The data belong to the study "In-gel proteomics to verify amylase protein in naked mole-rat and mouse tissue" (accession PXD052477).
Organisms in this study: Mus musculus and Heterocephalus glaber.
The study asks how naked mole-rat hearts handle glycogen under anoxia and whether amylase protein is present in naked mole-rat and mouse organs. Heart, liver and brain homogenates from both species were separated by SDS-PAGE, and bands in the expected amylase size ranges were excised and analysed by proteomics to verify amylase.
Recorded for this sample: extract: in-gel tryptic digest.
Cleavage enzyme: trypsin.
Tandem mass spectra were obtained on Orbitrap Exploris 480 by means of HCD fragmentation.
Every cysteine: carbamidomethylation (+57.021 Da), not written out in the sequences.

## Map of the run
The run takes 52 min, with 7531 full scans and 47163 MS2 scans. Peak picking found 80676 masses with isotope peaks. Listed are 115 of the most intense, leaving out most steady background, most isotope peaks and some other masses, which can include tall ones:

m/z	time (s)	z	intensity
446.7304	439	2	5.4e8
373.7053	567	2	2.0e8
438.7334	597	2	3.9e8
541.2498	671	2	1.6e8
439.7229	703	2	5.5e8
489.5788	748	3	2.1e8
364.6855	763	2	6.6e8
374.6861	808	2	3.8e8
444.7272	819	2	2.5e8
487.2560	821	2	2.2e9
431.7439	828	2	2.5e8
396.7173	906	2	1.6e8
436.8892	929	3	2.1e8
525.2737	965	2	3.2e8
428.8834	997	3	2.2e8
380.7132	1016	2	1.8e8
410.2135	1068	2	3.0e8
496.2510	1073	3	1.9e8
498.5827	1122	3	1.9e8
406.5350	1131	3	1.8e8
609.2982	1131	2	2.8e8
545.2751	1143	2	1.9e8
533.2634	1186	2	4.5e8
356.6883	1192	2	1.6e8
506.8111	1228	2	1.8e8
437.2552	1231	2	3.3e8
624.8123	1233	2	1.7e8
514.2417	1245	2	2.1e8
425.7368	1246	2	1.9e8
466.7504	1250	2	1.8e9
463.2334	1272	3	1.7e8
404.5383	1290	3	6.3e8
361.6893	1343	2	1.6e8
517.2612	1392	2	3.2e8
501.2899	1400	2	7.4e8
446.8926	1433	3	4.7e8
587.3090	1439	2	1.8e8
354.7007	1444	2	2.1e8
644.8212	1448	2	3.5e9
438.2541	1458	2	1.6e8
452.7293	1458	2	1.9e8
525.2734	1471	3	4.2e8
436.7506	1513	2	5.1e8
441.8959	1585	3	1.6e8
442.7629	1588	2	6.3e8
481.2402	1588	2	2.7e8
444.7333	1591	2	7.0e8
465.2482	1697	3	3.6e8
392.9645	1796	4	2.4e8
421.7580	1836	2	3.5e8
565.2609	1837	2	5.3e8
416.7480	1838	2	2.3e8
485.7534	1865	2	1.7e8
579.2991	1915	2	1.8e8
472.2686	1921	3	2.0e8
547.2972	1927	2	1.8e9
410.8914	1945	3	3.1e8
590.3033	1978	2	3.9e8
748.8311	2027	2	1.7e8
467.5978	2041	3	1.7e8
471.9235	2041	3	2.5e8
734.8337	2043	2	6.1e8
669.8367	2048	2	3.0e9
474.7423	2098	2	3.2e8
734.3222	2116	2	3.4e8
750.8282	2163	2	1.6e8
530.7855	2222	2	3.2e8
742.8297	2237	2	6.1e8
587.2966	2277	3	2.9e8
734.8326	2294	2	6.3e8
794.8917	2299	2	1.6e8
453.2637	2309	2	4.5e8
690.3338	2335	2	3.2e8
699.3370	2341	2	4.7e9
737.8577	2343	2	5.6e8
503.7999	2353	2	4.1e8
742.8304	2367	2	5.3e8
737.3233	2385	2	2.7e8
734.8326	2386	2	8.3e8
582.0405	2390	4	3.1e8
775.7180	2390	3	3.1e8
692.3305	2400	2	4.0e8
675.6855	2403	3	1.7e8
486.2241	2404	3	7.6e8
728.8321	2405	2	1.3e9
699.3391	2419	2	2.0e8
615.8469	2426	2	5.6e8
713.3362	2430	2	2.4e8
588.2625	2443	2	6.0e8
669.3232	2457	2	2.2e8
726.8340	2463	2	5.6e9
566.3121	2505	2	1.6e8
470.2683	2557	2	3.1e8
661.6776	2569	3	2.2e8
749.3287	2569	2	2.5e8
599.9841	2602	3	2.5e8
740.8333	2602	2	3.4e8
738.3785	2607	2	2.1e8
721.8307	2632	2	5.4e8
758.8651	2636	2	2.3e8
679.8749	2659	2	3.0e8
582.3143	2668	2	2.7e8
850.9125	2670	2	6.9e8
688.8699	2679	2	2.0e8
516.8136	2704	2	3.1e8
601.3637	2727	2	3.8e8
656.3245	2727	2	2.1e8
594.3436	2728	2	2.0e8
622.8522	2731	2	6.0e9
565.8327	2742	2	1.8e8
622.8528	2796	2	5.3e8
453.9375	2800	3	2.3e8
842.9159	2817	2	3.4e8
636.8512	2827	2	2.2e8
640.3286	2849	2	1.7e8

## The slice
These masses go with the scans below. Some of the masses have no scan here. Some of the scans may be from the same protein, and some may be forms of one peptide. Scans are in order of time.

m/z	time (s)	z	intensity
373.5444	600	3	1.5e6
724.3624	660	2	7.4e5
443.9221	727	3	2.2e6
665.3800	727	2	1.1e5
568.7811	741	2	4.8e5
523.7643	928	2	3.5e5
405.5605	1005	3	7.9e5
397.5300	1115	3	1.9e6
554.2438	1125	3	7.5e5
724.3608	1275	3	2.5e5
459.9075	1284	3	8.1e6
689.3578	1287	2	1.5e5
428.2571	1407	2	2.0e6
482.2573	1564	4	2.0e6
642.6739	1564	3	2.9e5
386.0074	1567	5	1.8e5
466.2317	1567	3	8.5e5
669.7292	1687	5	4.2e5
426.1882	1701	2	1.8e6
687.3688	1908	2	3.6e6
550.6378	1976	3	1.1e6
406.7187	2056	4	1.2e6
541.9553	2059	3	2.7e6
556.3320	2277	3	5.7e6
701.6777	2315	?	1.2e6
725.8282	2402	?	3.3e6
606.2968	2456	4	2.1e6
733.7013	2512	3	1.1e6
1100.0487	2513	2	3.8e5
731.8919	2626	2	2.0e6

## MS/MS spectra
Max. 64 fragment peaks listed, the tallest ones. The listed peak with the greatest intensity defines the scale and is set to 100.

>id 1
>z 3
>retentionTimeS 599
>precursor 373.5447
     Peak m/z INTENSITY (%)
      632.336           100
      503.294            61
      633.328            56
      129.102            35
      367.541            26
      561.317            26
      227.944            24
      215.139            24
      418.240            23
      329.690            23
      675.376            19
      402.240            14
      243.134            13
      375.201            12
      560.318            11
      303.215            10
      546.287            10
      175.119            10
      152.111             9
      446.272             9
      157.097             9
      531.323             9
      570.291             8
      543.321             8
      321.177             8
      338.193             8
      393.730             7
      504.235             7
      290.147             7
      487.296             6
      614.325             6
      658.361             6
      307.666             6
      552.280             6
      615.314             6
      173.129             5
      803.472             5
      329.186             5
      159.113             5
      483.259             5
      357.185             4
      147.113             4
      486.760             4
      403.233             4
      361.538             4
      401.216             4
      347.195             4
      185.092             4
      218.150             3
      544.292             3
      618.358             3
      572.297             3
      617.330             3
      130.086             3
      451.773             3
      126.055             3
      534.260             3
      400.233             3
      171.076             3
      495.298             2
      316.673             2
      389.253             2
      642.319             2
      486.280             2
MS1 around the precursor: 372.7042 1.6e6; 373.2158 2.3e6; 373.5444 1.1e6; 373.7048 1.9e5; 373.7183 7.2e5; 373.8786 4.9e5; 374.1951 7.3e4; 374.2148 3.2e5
Putative peptide: ESVKGSLDRK
How sure: 99%
From: DCN1-like protein (Dcun1d1, A0AAX6NQM1, Heterocephalus glaber)
Peak labels: {"y_1-H2O": 129.102, "y_1-NH3": 130.086, "y_1": 147.113, "y_2 2+": 152.111, "y_2": 303.215, "y_6-H2O 2+": 329.186, "y_6 2+": 338.193, "precursor-H2O 3+": 367.541, "y_7-NH3 2+": 393.730, "y_3-H2O": 400.233, "y_3-NH3": 401.216, "y_7 2+": 402.240, "y_3": 418.240, "y_8 2+": 451.773, "b_5-H2O": 483.259, "y_9-H2O 2+": 486.280, "b_9 2+": 486.760, "y_4": 531.323, "b_6-H2O": 570.291, "y_5": 618.358, "y_6-NH3": 658.361, "y_6": 675.376, "y_7": 803.472}

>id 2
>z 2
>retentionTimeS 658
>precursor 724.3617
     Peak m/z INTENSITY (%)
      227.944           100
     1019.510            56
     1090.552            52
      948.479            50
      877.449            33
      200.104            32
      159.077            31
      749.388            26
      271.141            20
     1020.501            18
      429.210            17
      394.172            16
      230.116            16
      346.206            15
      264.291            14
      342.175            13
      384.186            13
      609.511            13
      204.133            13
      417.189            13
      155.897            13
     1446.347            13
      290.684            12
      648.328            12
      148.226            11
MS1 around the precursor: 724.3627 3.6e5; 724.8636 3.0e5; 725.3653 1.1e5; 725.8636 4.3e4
Putative peptide: SAAQAAAQTNSTAAGK
How sure: 99%
From: Plasminogen activator inhibitor 1 RNA-binding protein (GW7_01528, G5BSQ3, Heterocephalus glaber)
Peak labels: {"b_2": 159.077, "int AQ": 200.104, "y_2": 204.133, "b_3": 230.116, "int AAQ": 271.141, "int AAQA": 342.175, "y_4": 346.206, "b_5": 429.210, "y_7": 648.328, "y_8": 749.388, "y_9": 877.449, "y_10": 948.479, "y_11": 1019.510, "y_12": 1090.552}

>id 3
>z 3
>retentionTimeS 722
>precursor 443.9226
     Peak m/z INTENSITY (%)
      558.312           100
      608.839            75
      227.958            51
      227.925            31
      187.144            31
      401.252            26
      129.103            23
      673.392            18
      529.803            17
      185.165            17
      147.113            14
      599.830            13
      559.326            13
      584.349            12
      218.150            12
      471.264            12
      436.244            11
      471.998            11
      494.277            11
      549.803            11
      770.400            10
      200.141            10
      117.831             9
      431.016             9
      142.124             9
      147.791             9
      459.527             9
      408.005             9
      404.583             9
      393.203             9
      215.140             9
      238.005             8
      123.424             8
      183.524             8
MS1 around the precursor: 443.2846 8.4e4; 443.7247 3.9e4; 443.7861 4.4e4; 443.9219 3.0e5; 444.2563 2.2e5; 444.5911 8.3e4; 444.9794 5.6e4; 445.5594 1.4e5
Putative peptide: LTGAADKRGEIAK
How sure: 99%
From: Gamma-butyrobetaine dioxygenase (GW7_11702, G5BA68, Heterocephalus glaber)
Peak labels: {"y_1-H2O": 129.103, "y_1": 147.113, "a_2": 187.144, "y_2-H2O": 200.141, "b_2": 215.140, "y_2": 218.150, "y_7 2+": 401.252, "y_9 2+": 494.277, "y_10 2+": 529.803, "y_11-NH3 2+": 549.803, "y_11 2+": 558.312, "y_12-H2O 2+": 599.830, "y_12 2+": 608.839, "y_6": 673.392}

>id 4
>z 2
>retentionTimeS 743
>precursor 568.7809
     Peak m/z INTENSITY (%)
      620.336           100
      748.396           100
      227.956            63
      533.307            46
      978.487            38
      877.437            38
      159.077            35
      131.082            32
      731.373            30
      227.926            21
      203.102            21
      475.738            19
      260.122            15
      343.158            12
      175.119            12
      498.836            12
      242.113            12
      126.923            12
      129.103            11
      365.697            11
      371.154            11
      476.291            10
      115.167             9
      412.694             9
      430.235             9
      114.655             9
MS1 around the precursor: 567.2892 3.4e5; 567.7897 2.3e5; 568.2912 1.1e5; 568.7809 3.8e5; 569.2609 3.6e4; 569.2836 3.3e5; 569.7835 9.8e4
Putative peptide: SATEQSGTSIR
How sure: 99%
From: Apoptosis-inducing factor 1, mitochondrial (Aifm1, A0AAX6PVQ4, Heterocephalus glaber)
Peak labels: {"a_2": 131.082, "b_2": 159.077, "y_1": 175.119, "b_3-H2O": 242.113, "b_3": 260.122, "y_7-H2O 2+": 365.697, "b_4-H2O": 371.154, "y_4": 476.291, "y_5": 533.307, "y_6": 620.336, "y_7-NH3": 731.373, "y_7": 748.396, "y_8": 877.437, "y_9": 978.487}

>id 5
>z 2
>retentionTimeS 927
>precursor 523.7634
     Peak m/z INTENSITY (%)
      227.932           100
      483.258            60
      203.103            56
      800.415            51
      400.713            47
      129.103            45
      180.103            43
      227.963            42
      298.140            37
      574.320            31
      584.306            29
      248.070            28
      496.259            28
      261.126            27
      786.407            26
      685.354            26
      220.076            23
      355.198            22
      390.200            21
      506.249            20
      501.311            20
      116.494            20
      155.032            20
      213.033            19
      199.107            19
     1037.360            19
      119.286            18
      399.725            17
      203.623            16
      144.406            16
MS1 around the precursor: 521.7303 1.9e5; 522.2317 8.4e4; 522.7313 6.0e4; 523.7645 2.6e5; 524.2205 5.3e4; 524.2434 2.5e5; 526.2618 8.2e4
Putative peptide: LM[Oxidation]TPEKQPS
How sure: 90%
From: Fatty-acid amide hydrolase 1 (Faah, A0AAX6QH07, Heterocephalus glaber)
Peak labels: {"y_2": 203.103, "b_2": 261.126, "y_6": 685.354, "y_7": 786.407}

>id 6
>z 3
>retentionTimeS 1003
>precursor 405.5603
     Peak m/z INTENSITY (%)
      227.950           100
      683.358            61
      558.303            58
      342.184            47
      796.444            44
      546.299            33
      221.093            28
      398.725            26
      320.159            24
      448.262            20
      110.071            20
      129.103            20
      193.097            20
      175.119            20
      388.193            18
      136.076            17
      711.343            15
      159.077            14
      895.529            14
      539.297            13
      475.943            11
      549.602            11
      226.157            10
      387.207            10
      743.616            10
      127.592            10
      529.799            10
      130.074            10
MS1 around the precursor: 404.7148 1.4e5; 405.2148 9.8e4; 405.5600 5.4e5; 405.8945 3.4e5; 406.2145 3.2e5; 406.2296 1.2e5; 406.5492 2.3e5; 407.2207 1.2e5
Putative peptide: VGYVLHENKR
How sure: 99%
From: Mannan-binding lectin serine protease 2 (MASP2, A0A0N8ETC4, Heterocephalus glaber)
Peak labels: {"immonium H": 110.071, "a_2": 129.103, "immonium Y": 136.076, "y_1": 175.119, "int GY-CO": 193.097, "int GY": 221.093, "b_3": 320.159, "y_5 2+": 342.184, "y_6 2+": 398.725, "y_7 2+": 448.262, "y_8 2+": 529.799, "y_4": 546.299, "y_9 2+": 558.303, "y_5": 683.358, "y_6": 796.444, "y_7": 895.529}

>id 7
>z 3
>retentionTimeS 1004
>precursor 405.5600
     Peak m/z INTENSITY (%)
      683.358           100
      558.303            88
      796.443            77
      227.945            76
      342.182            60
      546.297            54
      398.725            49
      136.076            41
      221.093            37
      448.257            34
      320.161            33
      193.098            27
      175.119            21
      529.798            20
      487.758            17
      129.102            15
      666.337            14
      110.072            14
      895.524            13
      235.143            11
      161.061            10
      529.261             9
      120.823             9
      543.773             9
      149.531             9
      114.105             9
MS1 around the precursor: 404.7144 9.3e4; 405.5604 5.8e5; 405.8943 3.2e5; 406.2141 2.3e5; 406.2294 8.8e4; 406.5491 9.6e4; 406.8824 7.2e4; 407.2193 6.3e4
The same precursor as scan 6 and at about the same time. The peaks in common include that scan's y_5, y_5 2+, y_6, y_6 2+, y_7, y_7 2+, y_8 2+ and y_9 2+.
Putative peptide: VGYVLHENKR
How sure: 99%
From: Mannan-binding lectin serine protease 2 (MASP2, A0A0N8ETC4, Heterocephalus glaber)
Peak labels: {"immonium H": 110.072, "a_2": 129.102, "immonium Y": 136.076, "y_1": 175.119, "int GY-CO": 193.098, "int GY": 221.093, "b_3": 320.161, "y_5 2+": 342.182, "y_6 2+": 398.725, "y_7 2+": 448.257, "y_8 2+": 529.798, "y_4": 546.297, "y_9 2+": 558.303, "y_5-NH3": 666.337, "y_5": 683.358, "y_6": 796.443, "y_7": 895.524}

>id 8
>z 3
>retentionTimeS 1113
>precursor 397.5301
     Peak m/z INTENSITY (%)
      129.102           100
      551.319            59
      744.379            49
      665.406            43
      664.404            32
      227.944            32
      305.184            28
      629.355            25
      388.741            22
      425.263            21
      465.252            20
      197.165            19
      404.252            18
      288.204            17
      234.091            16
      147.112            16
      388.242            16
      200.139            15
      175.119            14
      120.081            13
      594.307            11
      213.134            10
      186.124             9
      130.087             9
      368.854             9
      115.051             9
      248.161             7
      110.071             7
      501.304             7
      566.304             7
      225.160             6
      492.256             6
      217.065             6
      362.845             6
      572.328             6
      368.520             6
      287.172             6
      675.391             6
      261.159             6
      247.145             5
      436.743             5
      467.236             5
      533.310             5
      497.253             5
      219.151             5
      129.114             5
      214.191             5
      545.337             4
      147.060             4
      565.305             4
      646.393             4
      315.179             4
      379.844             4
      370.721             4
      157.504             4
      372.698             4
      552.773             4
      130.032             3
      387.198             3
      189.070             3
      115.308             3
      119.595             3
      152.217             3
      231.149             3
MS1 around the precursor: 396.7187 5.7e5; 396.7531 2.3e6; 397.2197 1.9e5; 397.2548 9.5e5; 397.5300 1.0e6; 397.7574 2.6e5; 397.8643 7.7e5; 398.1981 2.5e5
Putative peptide: TCGKDGFHIR
How sure: 99%
From: 60S ribosomal protein L10-like (Rpl10l, A0AAX6NS32, Heterocephalus glaber)
Peak labels: {"immonium H": 110.071, "immonium F": 120.081, "immonium R": 129.114, "y_1": 175.119, "y_3 2+": 213.134, "a_2": 234.091, "y_2": 288.204, "y_5 2+": 315.179, "y_6 2+": 372.698, "y_3": 425.263, "y_7 2+": 436.743, "y_8 2+": 465.252, "y_4": 572.328, "y_5": 629.355, "y_6": 744.379}
Likely also present: KIFVGTK [z=2] - y_1 147.112, y_2 248.161, y_3 305.184, y_4 404.252, y_5 551.319, b_6 646.393, y_6 664.404

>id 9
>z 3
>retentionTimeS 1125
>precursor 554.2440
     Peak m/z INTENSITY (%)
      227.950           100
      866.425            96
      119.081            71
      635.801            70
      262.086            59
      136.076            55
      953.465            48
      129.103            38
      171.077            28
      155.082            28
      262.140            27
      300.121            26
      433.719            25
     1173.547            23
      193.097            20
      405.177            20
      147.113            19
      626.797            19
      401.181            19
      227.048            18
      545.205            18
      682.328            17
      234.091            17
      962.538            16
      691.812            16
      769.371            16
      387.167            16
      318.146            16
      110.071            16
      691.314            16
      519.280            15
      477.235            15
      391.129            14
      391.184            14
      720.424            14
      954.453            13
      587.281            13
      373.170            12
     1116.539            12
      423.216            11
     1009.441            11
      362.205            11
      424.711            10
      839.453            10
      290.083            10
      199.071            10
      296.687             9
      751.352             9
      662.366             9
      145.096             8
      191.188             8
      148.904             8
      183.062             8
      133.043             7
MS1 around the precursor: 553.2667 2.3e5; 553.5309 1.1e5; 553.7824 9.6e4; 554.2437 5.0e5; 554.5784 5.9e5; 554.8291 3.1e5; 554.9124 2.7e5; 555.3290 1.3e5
Putative peptide: TCEPGYSPSYKEDK
How sure: 99%
From: Cathepsin B (Ctsb, G5AMF3, Heterocephalus glaber)
Peak labels: {"y_1-H2O": 129.103, "immonium C(cam)": 133.043, "immonium Y": 136.076, "y_1": 147.113, "int PG": 155.082, "a_2": 234.091, "b_2": 262.086, "y_2": 262.140, "int CE": 290.083, "int PGY": 318.146, "y_3-H2O": 373.170, "b_3": 391.129, "y_3": 391.184, "int PGYS": 405.177, "y_7-H2O 2+": 424.711, "y_7 2+": 433.719, "y_8 2+": 477.235, "y_4": 519.280, "b_5": 545.205, "y_10 2+": 587.281, "y_11-H2O 2+": 626.797, "y_11 2+": 635.801, "y_12-H2O 2+": 691.314, "y_12-NH3 2+": 691.812, "y_6": 769.371, "y_7": 866.425, "y_8": 953.465, "y_10": 1173.547}

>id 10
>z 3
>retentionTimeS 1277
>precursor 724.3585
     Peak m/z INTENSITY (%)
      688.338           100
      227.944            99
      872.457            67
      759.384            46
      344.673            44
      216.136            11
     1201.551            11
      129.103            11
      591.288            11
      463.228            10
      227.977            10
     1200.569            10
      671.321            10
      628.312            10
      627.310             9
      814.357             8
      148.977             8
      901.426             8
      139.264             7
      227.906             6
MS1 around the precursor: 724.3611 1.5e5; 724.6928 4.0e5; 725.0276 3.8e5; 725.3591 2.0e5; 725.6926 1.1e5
Putative peptide: SKPAETSAEQNGVLAPQSNSR
How sure: 90%
From: Synaptosomal-associated protein 29 (Snap29, A0AAX6QII5, Heterocephalus glaber)
Peak labels: {"b_2": 216.136, "y_6 2+": 344.673, "y_4": 463.228, "y_5": 591.288, "y_12-NH3 2+": 627.310, "y_6-NH3": 671.321, "y_6": 688.338, "y_7": 759.384, "y_8": 872.457, "b_9": 901.426, "b_12": 1200.569}

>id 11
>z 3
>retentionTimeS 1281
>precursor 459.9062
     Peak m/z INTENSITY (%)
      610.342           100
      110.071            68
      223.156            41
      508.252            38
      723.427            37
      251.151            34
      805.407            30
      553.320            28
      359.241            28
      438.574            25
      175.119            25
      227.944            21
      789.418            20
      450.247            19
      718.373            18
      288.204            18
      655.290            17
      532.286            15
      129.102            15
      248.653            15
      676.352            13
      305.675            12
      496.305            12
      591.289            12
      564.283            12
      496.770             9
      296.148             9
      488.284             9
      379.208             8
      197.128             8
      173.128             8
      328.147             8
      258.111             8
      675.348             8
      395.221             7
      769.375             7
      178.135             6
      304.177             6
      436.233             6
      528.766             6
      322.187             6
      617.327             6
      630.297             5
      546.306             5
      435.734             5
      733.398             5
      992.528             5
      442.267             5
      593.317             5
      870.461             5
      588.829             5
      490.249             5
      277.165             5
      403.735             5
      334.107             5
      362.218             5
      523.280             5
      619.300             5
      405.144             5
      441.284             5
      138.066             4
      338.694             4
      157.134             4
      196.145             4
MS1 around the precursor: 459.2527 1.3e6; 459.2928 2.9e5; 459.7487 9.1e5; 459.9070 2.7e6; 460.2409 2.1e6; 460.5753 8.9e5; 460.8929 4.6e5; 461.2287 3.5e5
Putative peptide: HLAGEM[Oxidation]LGGHAIR
How sure: 99%
From: Cathepsin B (Ctsb, G5AMF3, Heterocephalus glaber)
Peak labels: {"immonium H": 110.071, "y_1": 175.119, "a_2": 223.156, "y_4 2+": 248.653, "b_2": 251.151, "int AGE": 258.111, "y_5 2+": 277.165, "y_2": 288.204, "b_3-H2O": 304.177, "y_6 2+": 305.675, "b_3": 322.187, "b_6 2+": 328.147, "int GEM[Oxidation]": 334.107, "y_3": 359.241, "y_7 2+": 362.218, "b_4": 379.208, "y_8-CH4SO 2+": 403.735, "int AGEM[Oxidation]": 405.144, "y_8 2+": 435.734, "precursor-CH4SO 3+": 438.574, "y_4": 496.305, "y_10-CH4SO 2+": 496.770, "b_5": 508.252, "y_10 2+": 528.766, "y_11-CH4SO 2+": 532.286, "y_5": 553.320, "y_11 2+": 564.283, "b_6-CH4SO": 591.289, "y_6-NH3": 593.317, "y_6": 610.342, "b_6": 655.290, "y_7": 723.427, "y_8": 870.461, "y_10-CH4SO": 992.528}

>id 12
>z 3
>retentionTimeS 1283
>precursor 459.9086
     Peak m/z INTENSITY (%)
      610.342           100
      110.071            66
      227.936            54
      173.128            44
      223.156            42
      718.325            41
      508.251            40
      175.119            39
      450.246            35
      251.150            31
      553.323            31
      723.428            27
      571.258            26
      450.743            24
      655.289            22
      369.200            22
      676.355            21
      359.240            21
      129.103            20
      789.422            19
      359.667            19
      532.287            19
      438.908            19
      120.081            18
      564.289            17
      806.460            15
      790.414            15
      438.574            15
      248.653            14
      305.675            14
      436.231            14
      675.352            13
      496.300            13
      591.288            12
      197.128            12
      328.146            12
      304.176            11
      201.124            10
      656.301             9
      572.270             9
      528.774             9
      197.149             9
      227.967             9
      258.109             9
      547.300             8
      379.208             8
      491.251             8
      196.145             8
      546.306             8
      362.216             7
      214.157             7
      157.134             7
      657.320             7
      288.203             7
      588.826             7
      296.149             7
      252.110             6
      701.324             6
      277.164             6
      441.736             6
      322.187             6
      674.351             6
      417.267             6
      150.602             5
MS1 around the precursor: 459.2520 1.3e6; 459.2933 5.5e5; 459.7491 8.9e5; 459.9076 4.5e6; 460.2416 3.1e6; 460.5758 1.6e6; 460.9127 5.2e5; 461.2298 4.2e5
Same precursor as scan 11 and at about the same time. The peaks in common include scan 11's y_4 2+, y_5, y_5 2+, y_6, y_6 2+, y_7, y_7 2+ and y_11 2+.
Putative peptide: HLAGEM[Oxidation]LGGHAIR
How sure: 99%
From: Cathepsin B (Ctsb, G5AMF3, Heterocephalus glaber)
Peak labels: {"immonium H": 110.071, "y_1": 175.119, "a_2": 223.156, "y_4 2+": 248.653, "b_2": 251.150, "int GGH": 252.110, "int AGE": 258.109, "y_5 2+": 277.164, "y_2": 288.203, "b_3-H2O": 304.176, "y_6 2+": 305.675, "b_3": 322.187, "b_6 2+": 328.146, "y_3": 359.240, "y_7 2+": 362.216, "b_4": 379.208, "precursor-CH4SO 3+": 438.574, "precursor-CH4SO 3+ iso1": 438.908, "y_9-H2O 2+": 491.251, "y_4": 496.300, "b_5": 508.251, "y_11-CH4SO 2+": 532.287, "y_5": 553.323, "y_11 2+": 564.289, "b_6-CH4SO": 591.288, "y_6": 610.342, "b_6": 655.289, "y_7": 723.428, "y_8-CH4SO": 806.460}

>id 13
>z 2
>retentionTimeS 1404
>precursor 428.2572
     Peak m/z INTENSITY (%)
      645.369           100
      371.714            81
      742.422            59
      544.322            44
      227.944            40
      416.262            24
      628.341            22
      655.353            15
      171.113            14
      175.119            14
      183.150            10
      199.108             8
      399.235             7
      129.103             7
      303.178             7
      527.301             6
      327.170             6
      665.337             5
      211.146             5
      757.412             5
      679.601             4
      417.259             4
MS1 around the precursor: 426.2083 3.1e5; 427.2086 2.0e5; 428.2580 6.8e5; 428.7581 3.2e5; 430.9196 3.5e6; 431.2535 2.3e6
Putative peptide: LPTQLQR
How sure: 99%
From: Erythrocyte band 7 integral membrane protein (Stom, A0AAX6PDI2, Heterocephalus glaber)
Peak labels: {"int PT-CO": 171.113, "y_1": 175.119, "a_2": 183.150, "int PT": 199.108, "b_2": 211.146, "y_2": 303.178, "y_6 2+": 371.714, "y_3-NH3": 399.235, "y_3": 416.262, "y_4": 544.322, "y_5-NH3": 628.341, "y_5": 645.369, "y_6": 742.422}

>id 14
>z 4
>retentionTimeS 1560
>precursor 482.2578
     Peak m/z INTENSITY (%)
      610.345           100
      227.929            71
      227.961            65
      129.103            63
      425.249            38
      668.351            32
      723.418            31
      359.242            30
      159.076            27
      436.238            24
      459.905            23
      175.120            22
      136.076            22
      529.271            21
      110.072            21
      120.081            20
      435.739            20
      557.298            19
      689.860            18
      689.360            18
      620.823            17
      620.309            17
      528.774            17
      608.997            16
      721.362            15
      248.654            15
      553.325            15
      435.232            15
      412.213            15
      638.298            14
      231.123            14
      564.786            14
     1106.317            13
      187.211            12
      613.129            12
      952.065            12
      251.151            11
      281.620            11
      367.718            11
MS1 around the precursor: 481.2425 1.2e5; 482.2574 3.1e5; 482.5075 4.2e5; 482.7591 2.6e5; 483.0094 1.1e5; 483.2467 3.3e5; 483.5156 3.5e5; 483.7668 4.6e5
Compared with scan 12, the neutral mass is about 548.30 Da heavier. Recurring here: scan 12's y_1, y_3, y_4 2+, y_5, y_6 and y_7.
Putative peptide: TGVYKHLAGEM[Oxidation]LGGHAIR
How sure: 99%
From: Cathepsin B (Ctsb, G5AMF3, Heterocephalus glaber)
Peak labels: {"immonium H": 110.072, "immonium Y": 136.076, "b_2": 159.076, "y_1": 175.120, "y_4 2+": 248.654, "int HL": 251.151, "y_3": 359.242, "b_8 2+": 435.739, "y_13 3+": 459.905, "b_10 2+": 528.774, "b_10 2+ iso1": 529.271, "y_5": 553.325, "y_17 3+": 608.997, "y_6": 610.345, "y_12 2+": 620.823, "b_6-H2O": 668.351, "y_13 2+": 689.360, "y_13 2+ iso1": 689.860, "y_7": 723.418}

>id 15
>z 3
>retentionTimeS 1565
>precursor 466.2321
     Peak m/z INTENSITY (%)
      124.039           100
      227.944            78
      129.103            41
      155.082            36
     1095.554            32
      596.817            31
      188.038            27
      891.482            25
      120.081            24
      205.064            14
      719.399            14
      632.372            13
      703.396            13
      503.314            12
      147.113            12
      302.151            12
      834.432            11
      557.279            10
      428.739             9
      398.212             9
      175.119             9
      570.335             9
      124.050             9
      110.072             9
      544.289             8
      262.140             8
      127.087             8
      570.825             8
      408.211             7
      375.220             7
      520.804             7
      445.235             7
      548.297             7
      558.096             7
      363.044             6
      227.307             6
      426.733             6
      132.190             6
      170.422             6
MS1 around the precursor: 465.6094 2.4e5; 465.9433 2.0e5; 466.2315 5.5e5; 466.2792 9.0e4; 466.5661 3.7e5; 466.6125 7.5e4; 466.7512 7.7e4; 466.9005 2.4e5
Putative peptide: GM[Oxidation]PGFSTAEKLDK
How sure: 99%
From: Isovaleryl-CoA dehydrogenase, mitochondrial (LOC101710885, A0AAX6RQ08, Heterocephalus glaber)
Peak labels: {"immonium F": 120.081, "y_1-H2O": 129.103, "y_1": 147.113, "b_2": 205.064, "y_2": 262.140, "int PGF": 302.151, "y_3": 375.220, "y_11 3+": 398.212, "y_4": 503.314, "y_10 2+": 548.297, "y_11 2+": 596.817, "y_5": 632.372, "y_6": 703.396, "y_8": 891.482, "y_10": 1095.554}

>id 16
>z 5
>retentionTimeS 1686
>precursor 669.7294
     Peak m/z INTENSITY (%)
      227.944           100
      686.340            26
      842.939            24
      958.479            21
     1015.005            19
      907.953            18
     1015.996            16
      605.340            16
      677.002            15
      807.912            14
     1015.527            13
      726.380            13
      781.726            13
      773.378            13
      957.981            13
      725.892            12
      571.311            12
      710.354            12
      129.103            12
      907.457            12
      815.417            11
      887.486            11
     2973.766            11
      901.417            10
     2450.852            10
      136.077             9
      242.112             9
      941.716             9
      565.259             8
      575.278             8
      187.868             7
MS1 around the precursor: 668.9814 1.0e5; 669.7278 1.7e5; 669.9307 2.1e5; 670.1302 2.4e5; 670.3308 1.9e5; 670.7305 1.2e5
Putative peptide: KLDDVDSQTGSAVNTEAYSKNPHLQAYHQK
How sure: 90%
From: Synaptosomal-associated protein 29 (Snap29, A0AAX6QII5, Heterocephalus glaber)
Peak labels: {"y_1-H2O": 129.103, "immonium Y": 136.077, "b_11-NH3 2+": 565.259, "b_5": 571.311, "y_17 3+": 677.002, "b_6": 686.340, "y_12 2+": 725.892, "b_7": 773.378, "y_21 3+": 781.726, "y_22 3+": 815.417, "y_14 2+": 842.939, "y_7": 887.486, "b_8": 901.417, "y_15 2+": 907.457, "y_15 2+ iso1": 907.953, "y_16 2+": 957.981, "y_26 3+": 958.479, "y_17 2+": 1015.005}

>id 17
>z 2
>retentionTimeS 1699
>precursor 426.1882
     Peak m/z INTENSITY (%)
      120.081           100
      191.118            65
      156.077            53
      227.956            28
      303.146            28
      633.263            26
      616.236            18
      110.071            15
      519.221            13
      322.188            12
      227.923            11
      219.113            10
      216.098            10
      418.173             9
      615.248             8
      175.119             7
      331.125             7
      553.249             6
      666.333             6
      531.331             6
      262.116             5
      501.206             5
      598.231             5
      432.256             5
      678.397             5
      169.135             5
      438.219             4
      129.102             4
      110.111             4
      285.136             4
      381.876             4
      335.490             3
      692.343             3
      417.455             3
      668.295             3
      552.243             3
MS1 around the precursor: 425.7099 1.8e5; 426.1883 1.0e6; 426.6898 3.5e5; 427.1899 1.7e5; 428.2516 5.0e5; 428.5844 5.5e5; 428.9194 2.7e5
Putative peptide: AFNTDFH
How sure: 99%
From: Isovaleryl-CoA dehydrogenase, mitochondrial (LOC101710885, A0AAX6RQ08, Heterocephalus glaber)
Peak labels: {"immonium H": 110.071, "immonium F": 120.081, "y_1": 156.077, "a_2": 191.118, "int NT": 216.098, "b_2": 219.113, "y_2-H2O": 285.136, "y_2": 303.146, "int NTD": 331.125, "y_3": 418.173, "y_4-H2O": 501.206, "y_4": 519.221, "y_5-H2O": 615.248, "y_5-NH3": 616.236, "y_5": 633.263}

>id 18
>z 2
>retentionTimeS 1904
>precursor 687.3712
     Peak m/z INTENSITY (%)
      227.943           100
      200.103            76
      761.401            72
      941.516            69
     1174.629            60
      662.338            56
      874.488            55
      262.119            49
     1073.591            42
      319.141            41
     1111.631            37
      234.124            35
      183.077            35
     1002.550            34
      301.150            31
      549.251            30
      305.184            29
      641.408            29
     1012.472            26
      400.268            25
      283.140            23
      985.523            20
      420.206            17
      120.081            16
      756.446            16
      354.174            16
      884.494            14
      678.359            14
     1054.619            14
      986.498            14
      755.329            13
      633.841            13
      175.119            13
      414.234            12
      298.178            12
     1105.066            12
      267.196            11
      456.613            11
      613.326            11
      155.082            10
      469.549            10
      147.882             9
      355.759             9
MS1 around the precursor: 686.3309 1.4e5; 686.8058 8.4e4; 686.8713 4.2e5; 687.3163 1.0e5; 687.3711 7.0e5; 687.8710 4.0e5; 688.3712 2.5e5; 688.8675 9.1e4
Putative peptide: unidentified

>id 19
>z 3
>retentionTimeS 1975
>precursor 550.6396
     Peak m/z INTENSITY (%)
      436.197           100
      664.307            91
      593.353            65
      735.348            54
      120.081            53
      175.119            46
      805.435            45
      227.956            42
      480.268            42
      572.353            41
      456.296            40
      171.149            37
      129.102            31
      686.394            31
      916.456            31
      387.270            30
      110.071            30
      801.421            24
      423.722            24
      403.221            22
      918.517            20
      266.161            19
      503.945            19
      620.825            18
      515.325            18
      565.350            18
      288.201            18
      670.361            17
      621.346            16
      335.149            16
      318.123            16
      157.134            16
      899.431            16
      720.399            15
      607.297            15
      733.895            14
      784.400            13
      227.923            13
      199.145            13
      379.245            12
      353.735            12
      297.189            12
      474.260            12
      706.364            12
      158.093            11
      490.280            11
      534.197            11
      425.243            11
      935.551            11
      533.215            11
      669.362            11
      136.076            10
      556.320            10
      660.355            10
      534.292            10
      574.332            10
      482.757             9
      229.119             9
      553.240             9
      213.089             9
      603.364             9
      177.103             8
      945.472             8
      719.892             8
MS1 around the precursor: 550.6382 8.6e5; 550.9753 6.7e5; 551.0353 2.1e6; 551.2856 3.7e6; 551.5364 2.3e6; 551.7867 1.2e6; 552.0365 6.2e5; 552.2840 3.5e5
Putative peptide: HKIIELDDNGQVIR
How sure: 99%
From: Gamma-butyrobetaine dioxygenase (GW7_11702, G5BA68, Heterocephalus glaber)
Peak labels: {"immonium H": 110.071, "y_1-NH3": 158.093, "y_1": 175.119, "b_2": 266.161, "y_2": 288.201, "b_3": 379.245, "y_3": 387.270, "b_7 2+": 425.243, "b_8 2+": 482.757, "y_4": 515.325, "y_5": 572.353, "b_5-H2O": 603.364, "y_6-NH3": 669.362, "y_6": 686.394, "y_7-NH3": 784.400, "y_7": 801.421, "y_8-NH3": 899.431, "y_8": 916.456}
Likely also present: VVTRHPDLKTDGFALDTCR [z=4] - b_2 199.145, y_2 335.149, y_3 436.197, b_4 456.296, b_5 593.353, y_5 664.307, y_6 735.348, b_7 805.435, b_8 918.517

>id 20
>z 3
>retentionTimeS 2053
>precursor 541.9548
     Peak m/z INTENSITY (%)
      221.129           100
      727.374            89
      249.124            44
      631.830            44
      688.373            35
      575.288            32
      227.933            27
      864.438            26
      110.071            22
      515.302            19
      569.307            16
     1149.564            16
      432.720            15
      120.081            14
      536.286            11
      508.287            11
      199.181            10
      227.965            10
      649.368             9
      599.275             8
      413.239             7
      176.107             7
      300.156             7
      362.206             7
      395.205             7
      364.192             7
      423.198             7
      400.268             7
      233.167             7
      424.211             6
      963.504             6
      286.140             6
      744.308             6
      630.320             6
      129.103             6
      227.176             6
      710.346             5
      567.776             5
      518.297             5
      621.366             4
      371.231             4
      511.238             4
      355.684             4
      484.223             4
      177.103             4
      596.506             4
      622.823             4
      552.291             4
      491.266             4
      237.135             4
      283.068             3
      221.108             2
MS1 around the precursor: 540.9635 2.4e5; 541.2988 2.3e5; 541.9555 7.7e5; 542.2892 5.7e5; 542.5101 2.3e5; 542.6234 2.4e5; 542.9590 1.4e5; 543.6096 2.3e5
Putative peptide: TFIIGEVHPDDRPK
How sure: 99%
From: Cytochrome b5 (LOC101711375, G5BAQ6, Heterocephalus glaber)
Peak labels: {"immonium H": 110.071, "immonium F": 120.081, "y_1-H2O": 129.103, "int II-CO": 199.181, "a_2": 221.129, "int II": 227.176, "int VH": 237.135, "b_2": 249.124, "int GEV": 286.140, "int IGE": 300.156, "b_3": 362.206, "y_6 2+": 364.192, "y_3": 400.268, "int IIGE": 413.239, "int GEVH": 423.198, "y_7-NH3 2+": 424.211, "y_7 2+": 432.720, "precursor-NH3 3+": 536.286, "y_10 2+": 575.288, "y_11-H2O 2+": 622.823, "y_5": 630.320, "y_11 2+": 631.830, "y_12 2+": 688.373, "y_6-NH3": 710.346, "y_6": 727.374, "y_7": 864.438, "y_8": 963.504, "y_10": 1149.564}

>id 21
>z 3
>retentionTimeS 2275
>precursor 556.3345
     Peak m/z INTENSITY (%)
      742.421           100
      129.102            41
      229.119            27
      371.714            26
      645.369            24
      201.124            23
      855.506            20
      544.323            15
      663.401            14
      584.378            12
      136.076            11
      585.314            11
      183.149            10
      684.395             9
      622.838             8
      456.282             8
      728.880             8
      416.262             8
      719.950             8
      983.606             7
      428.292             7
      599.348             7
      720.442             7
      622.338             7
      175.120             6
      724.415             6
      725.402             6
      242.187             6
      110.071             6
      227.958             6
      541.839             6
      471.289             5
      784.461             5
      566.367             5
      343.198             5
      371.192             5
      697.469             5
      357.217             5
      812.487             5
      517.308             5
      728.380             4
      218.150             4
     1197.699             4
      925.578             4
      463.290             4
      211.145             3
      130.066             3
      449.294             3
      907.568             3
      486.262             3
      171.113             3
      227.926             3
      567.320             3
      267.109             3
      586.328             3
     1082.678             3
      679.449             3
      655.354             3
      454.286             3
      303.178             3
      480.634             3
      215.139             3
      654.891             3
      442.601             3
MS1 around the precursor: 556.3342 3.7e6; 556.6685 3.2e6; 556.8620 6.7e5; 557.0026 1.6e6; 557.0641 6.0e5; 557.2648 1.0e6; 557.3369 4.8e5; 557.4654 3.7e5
Relative to scan 13, this peptide measures about 811.48 Da heavier. Shared peaks include that scan's y_1, y_2, y_3, y_4, y_5, y_6 and y_6 2+.
Putative peptide: VEIKDVKLPTQLQR
How sure: 99%
From: Erythrocyte band 7 integral membrane protein (Stom, A0AAX6PDI2, Heterocephalus glaber)
Peak labels: {"y_1": 175.120, "int LP-CO": 183.149, "a_2": 201.124, "int LP": 211.145, "b_2": 229.119, "int IK": 242.187, "y_2": 303.178, "int KDV": 343.198, "int IKD": 357.217, "y_6 2+": 371.714, "y_3": 416.262, "y_11 3+": 442.601, "b_8-H2O 2+": 454.286, "int IKDV": 456.282, "b_8 2+": 463.290, "y_9 2+": 541.839, "y_4": 544.323, "b_5-H2O": 567.320, "y_10 2+": 599.348, "y_5": 645.369, "y_11-NH3 2+": 654.891, "y_11 2+": 663.401, "b_6": 684.395, "y_12 2+": 719.950, "y_6-H2O": 724.415, "y_6-NH3": 725.402, "y_6": 742.421, "y_13 2+": 784.461, "b_7": 812.487, "y_7": 855.506, "b_8-H2O": 907.568, "b_8": 925.578, "y_8": 983.606, "y_9": 1082.678, "y_10": 1197.699}

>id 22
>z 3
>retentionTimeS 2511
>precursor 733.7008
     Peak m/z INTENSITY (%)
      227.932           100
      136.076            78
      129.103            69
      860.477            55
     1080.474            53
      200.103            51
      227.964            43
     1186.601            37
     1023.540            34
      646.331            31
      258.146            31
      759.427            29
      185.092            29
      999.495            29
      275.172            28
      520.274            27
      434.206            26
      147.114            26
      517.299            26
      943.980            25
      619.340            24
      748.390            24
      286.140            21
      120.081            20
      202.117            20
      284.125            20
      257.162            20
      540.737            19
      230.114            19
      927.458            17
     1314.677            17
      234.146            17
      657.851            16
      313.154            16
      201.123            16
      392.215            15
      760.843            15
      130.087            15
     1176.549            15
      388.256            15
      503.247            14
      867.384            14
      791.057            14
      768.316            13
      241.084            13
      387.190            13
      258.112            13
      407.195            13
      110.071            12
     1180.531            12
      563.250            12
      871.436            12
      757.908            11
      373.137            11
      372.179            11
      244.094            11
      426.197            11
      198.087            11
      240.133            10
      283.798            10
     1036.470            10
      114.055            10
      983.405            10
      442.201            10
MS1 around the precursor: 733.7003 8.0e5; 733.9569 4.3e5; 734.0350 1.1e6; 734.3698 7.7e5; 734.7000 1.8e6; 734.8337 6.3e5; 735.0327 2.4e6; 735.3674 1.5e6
Putative peptide: [Acetyl]-AAQEDQTVKYYTLEEIQK
How sure: 99%
From: Cytochrome b5 (LOC101711375, G5BAQ6, Heterocephalus glaber)
Peak labels: {"b_1": 114.055, "y_1-H2O": 129.103, "y_1-NH3": 130.087, "immonium Y": 136.076, "y_1": 147.114, "b_2": 185.092, "int AQ": 200.103, "int TV": 201.123, "int QT-CO": 202.117, "int QT": 230.114, "int DQ": 244.094, "y_2-H2O": 257.162, "y_2-NH3": 258.146, "y_2": 275.172, "b_3": 313.154, "int LEE": 372.179, "int QED": 373.137, "y_3": 388.256, "b_4": 442.201, "y_4": 517.299, "y_10 2+": 657.851, "y_12 2+": 757.908, "y_6": 759.427, "b_7-H2O": 768.316, "y_7": 860.477, "b_8-H2O": 867.384, "y_15 2+": 943.980, "y_16-NH3 2+": 999.495, "y_8": 1023.540, "b_10": 1176.549, "y_9": 1186.601}

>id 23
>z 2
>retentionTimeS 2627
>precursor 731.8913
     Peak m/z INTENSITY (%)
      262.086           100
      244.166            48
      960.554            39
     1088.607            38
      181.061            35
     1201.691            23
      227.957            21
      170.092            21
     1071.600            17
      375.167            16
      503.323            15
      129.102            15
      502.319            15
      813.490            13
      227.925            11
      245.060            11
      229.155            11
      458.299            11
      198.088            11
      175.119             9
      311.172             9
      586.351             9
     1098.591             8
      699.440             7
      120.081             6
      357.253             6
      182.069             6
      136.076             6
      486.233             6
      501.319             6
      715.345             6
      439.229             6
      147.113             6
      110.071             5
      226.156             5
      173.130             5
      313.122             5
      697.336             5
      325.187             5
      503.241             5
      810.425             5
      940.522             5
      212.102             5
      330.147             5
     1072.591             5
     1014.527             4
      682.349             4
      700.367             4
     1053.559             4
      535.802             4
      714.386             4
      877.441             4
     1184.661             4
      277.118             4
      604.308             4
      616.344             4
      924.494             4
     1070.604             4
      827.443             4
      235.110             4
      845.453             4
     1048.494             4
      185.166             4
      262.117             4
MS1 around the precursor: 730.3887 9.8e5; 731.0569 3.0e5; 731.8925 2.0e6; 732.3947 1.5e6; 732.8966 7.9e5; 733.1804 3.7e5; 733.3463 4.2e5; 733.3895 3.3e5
Putative peptide: NM[Oxidation]IQFNLQTLPK
How sure: 99%
From: Eukaryotic translation initiation factor 3 subunit D (SUPT5H, A0A0P6J4V1, Heterocephalus glaber)
Peak labels: {"immonium F": 120.081, "y_1-H2O": 129.102, "y_1": 147.113, "b_2-CH4SO": 198.088, "y_2-H2O": 226.156, "y_2": 244.166, "b_2-NH3": 245.060, "b_2": 262.086, "int FN": 262.117, "b_3-CH4SO": 311.172, "y_3": 357.253, "b_3": 375.167, "b_4-CH4SO": 439.229, "y_4": 458.299, "y_9-H2O 2+": 535.802, "y_5": 586.351, "y_6": 699.440, "y_7": 813.490, "y_8": 960.554, "y_9-H2O": 1070.604, "y_9-NH3": 1071.600, "y_9": 1088.607, "y_10-NH3": 1184.661, "y_10": 1201.691}

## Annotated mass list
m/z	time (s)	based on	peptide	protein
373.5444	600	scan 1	ESVKGSLDRK	Dcun1d1
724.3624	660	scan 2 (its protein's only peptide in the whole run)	SAAQAAAQTNSTAAGK	Plasminogen activator inhibitor 1 RNA-binding protein (G5BSQ3) (rests on one peptide)
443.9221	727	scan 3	LTGAADKRGEIAK	Gamma-butyrobetaine dioxygenase (G5BA68)
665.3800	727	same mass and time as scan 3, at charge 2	LTGAADKRGEIAK	Gamma-butyrobetaine dioxygenase (G5BA68)
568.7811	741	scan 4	SATEQSGTSIR	Aifm1
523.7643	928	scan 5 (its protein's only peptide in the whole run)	LM[Oxidation]TPEKQPS	Faah (rests on one peptide)
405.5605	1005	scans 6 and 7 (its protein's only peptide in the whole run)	VGYVLHENKR	MASP2 (rests on one peptide)
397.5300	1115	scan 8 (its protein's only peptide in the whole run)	TCGKDGFHIR	Rpl10l (rests on one peptide)
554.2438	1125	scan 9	TCEPGYSPSYKEDK	Ctsb
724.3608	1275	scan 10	SKPAETSAEQNGVLAPQSNSR	Snap29
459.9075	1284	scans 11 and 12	HLAGEM[Oxidation]LGGHAIR	Ctsb
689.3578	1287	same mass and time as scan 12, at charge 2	HLAGEM[Oxidation]LGGHAIR	Ctsb
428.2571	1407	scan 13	LPTQLQR	Stom
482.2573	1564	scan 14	TGVYKHLAGEM[Oxidation]LGGHAIR	Ctsb
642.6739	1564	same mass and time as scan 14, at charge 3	TGVYKHLAGEM[Oxidation]LGGHAIR	Ctsb
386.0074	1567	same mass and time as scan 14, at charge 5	TGVYKHLAGEM[Oxidation]LGGHAIR	Ctsb
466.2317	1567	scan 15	GM[Oxidation]PGFSTAEKLDK	Isovaleryl-CoA dehydrogenase, mitochondrial (A0AAX6RQ08)
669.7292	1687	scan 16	KLDDVDSQTGSAVNTEAYSKNPHLQAYHQK	Snap29
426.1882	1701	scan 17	AFNTDFH	Isovaleryl-CoA dehydrogenase, mitochondrial (A0AAX6RQ08)
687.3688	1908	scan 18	unknown	-
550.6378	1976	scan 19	HKIIELDDNGQVIR	Gamma-butyrobetaine dioxygenase (G5BA68)
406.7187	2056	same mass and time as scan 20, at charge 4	TFIIGEVHPDDRPK	Cytochrome b5 (G5BAQ6)
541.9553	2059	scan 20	TFIIGEVHPDDRPK	Cytochrome b5 (G5BAQ6)
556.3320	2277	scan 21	VEIKDVKLPTQLQR	Stom
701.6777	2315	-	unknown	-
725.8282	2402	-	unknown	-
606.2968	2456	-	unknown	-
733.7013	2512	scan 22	[Acetyl]-AAQEDQTVKYYTLEEIQK	Cytochrome b5 (G5BAQ6)
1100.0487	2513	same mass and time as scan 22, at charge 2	[Acetyl]-AAQEDQTVKYYTLEEIQK	Cytochrome b5 (G5BAQ6)
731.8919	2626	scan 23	NM[Oxidation]IQFNLQTLPK	SUPT5H

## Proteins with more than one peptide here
- Scans 3 and 19: 2 peptides of Gamma-butyrobetaine dioxygenase (GW7_11702, G5BA68, Heterocephalus glaber). These scans cover residues 239-251 and 362-375 of its 482 residues.
- Scans 9, 11, 12 and 14: 3 peptides of Cathepsin B (Ctsb, G5AMF3, Heterocephalus glaber). These scans cover residues 211-224 and 265-282 of its 340 residues.
- Scans 10 and 16: 2 peptides of Synaptosomal-associated protein 29 (Snap29, A0AAX6QII5, Heterocephalus glaber). These scans cover residues 125-145 and 169-198 of its 255 residues.
- Scans 13 and 21: 2 peptides of Erythrocyte band 7 integral membrane protein (Stom, A0AAX6PDI2, Heterocephalus glaber). These scans cover residues 190-203 of its 282 residues.
- Scans 15 and 17: 2 peptides of Isovaleryl-CoA dehydrogenase, mitochondrial (LOC101710885, A0AAX6RQ08, Heterocephalus glaber). These scans cover residues 445-457 and 658-664 of its 664 residues.
- Scans 20 and 22: 2 peptides of Cytochrome b5 (LOC101711375, G5BAQ6, Heterocephalus glaber). These scans cover residues 2-19 and 78-91 of its 134 residues.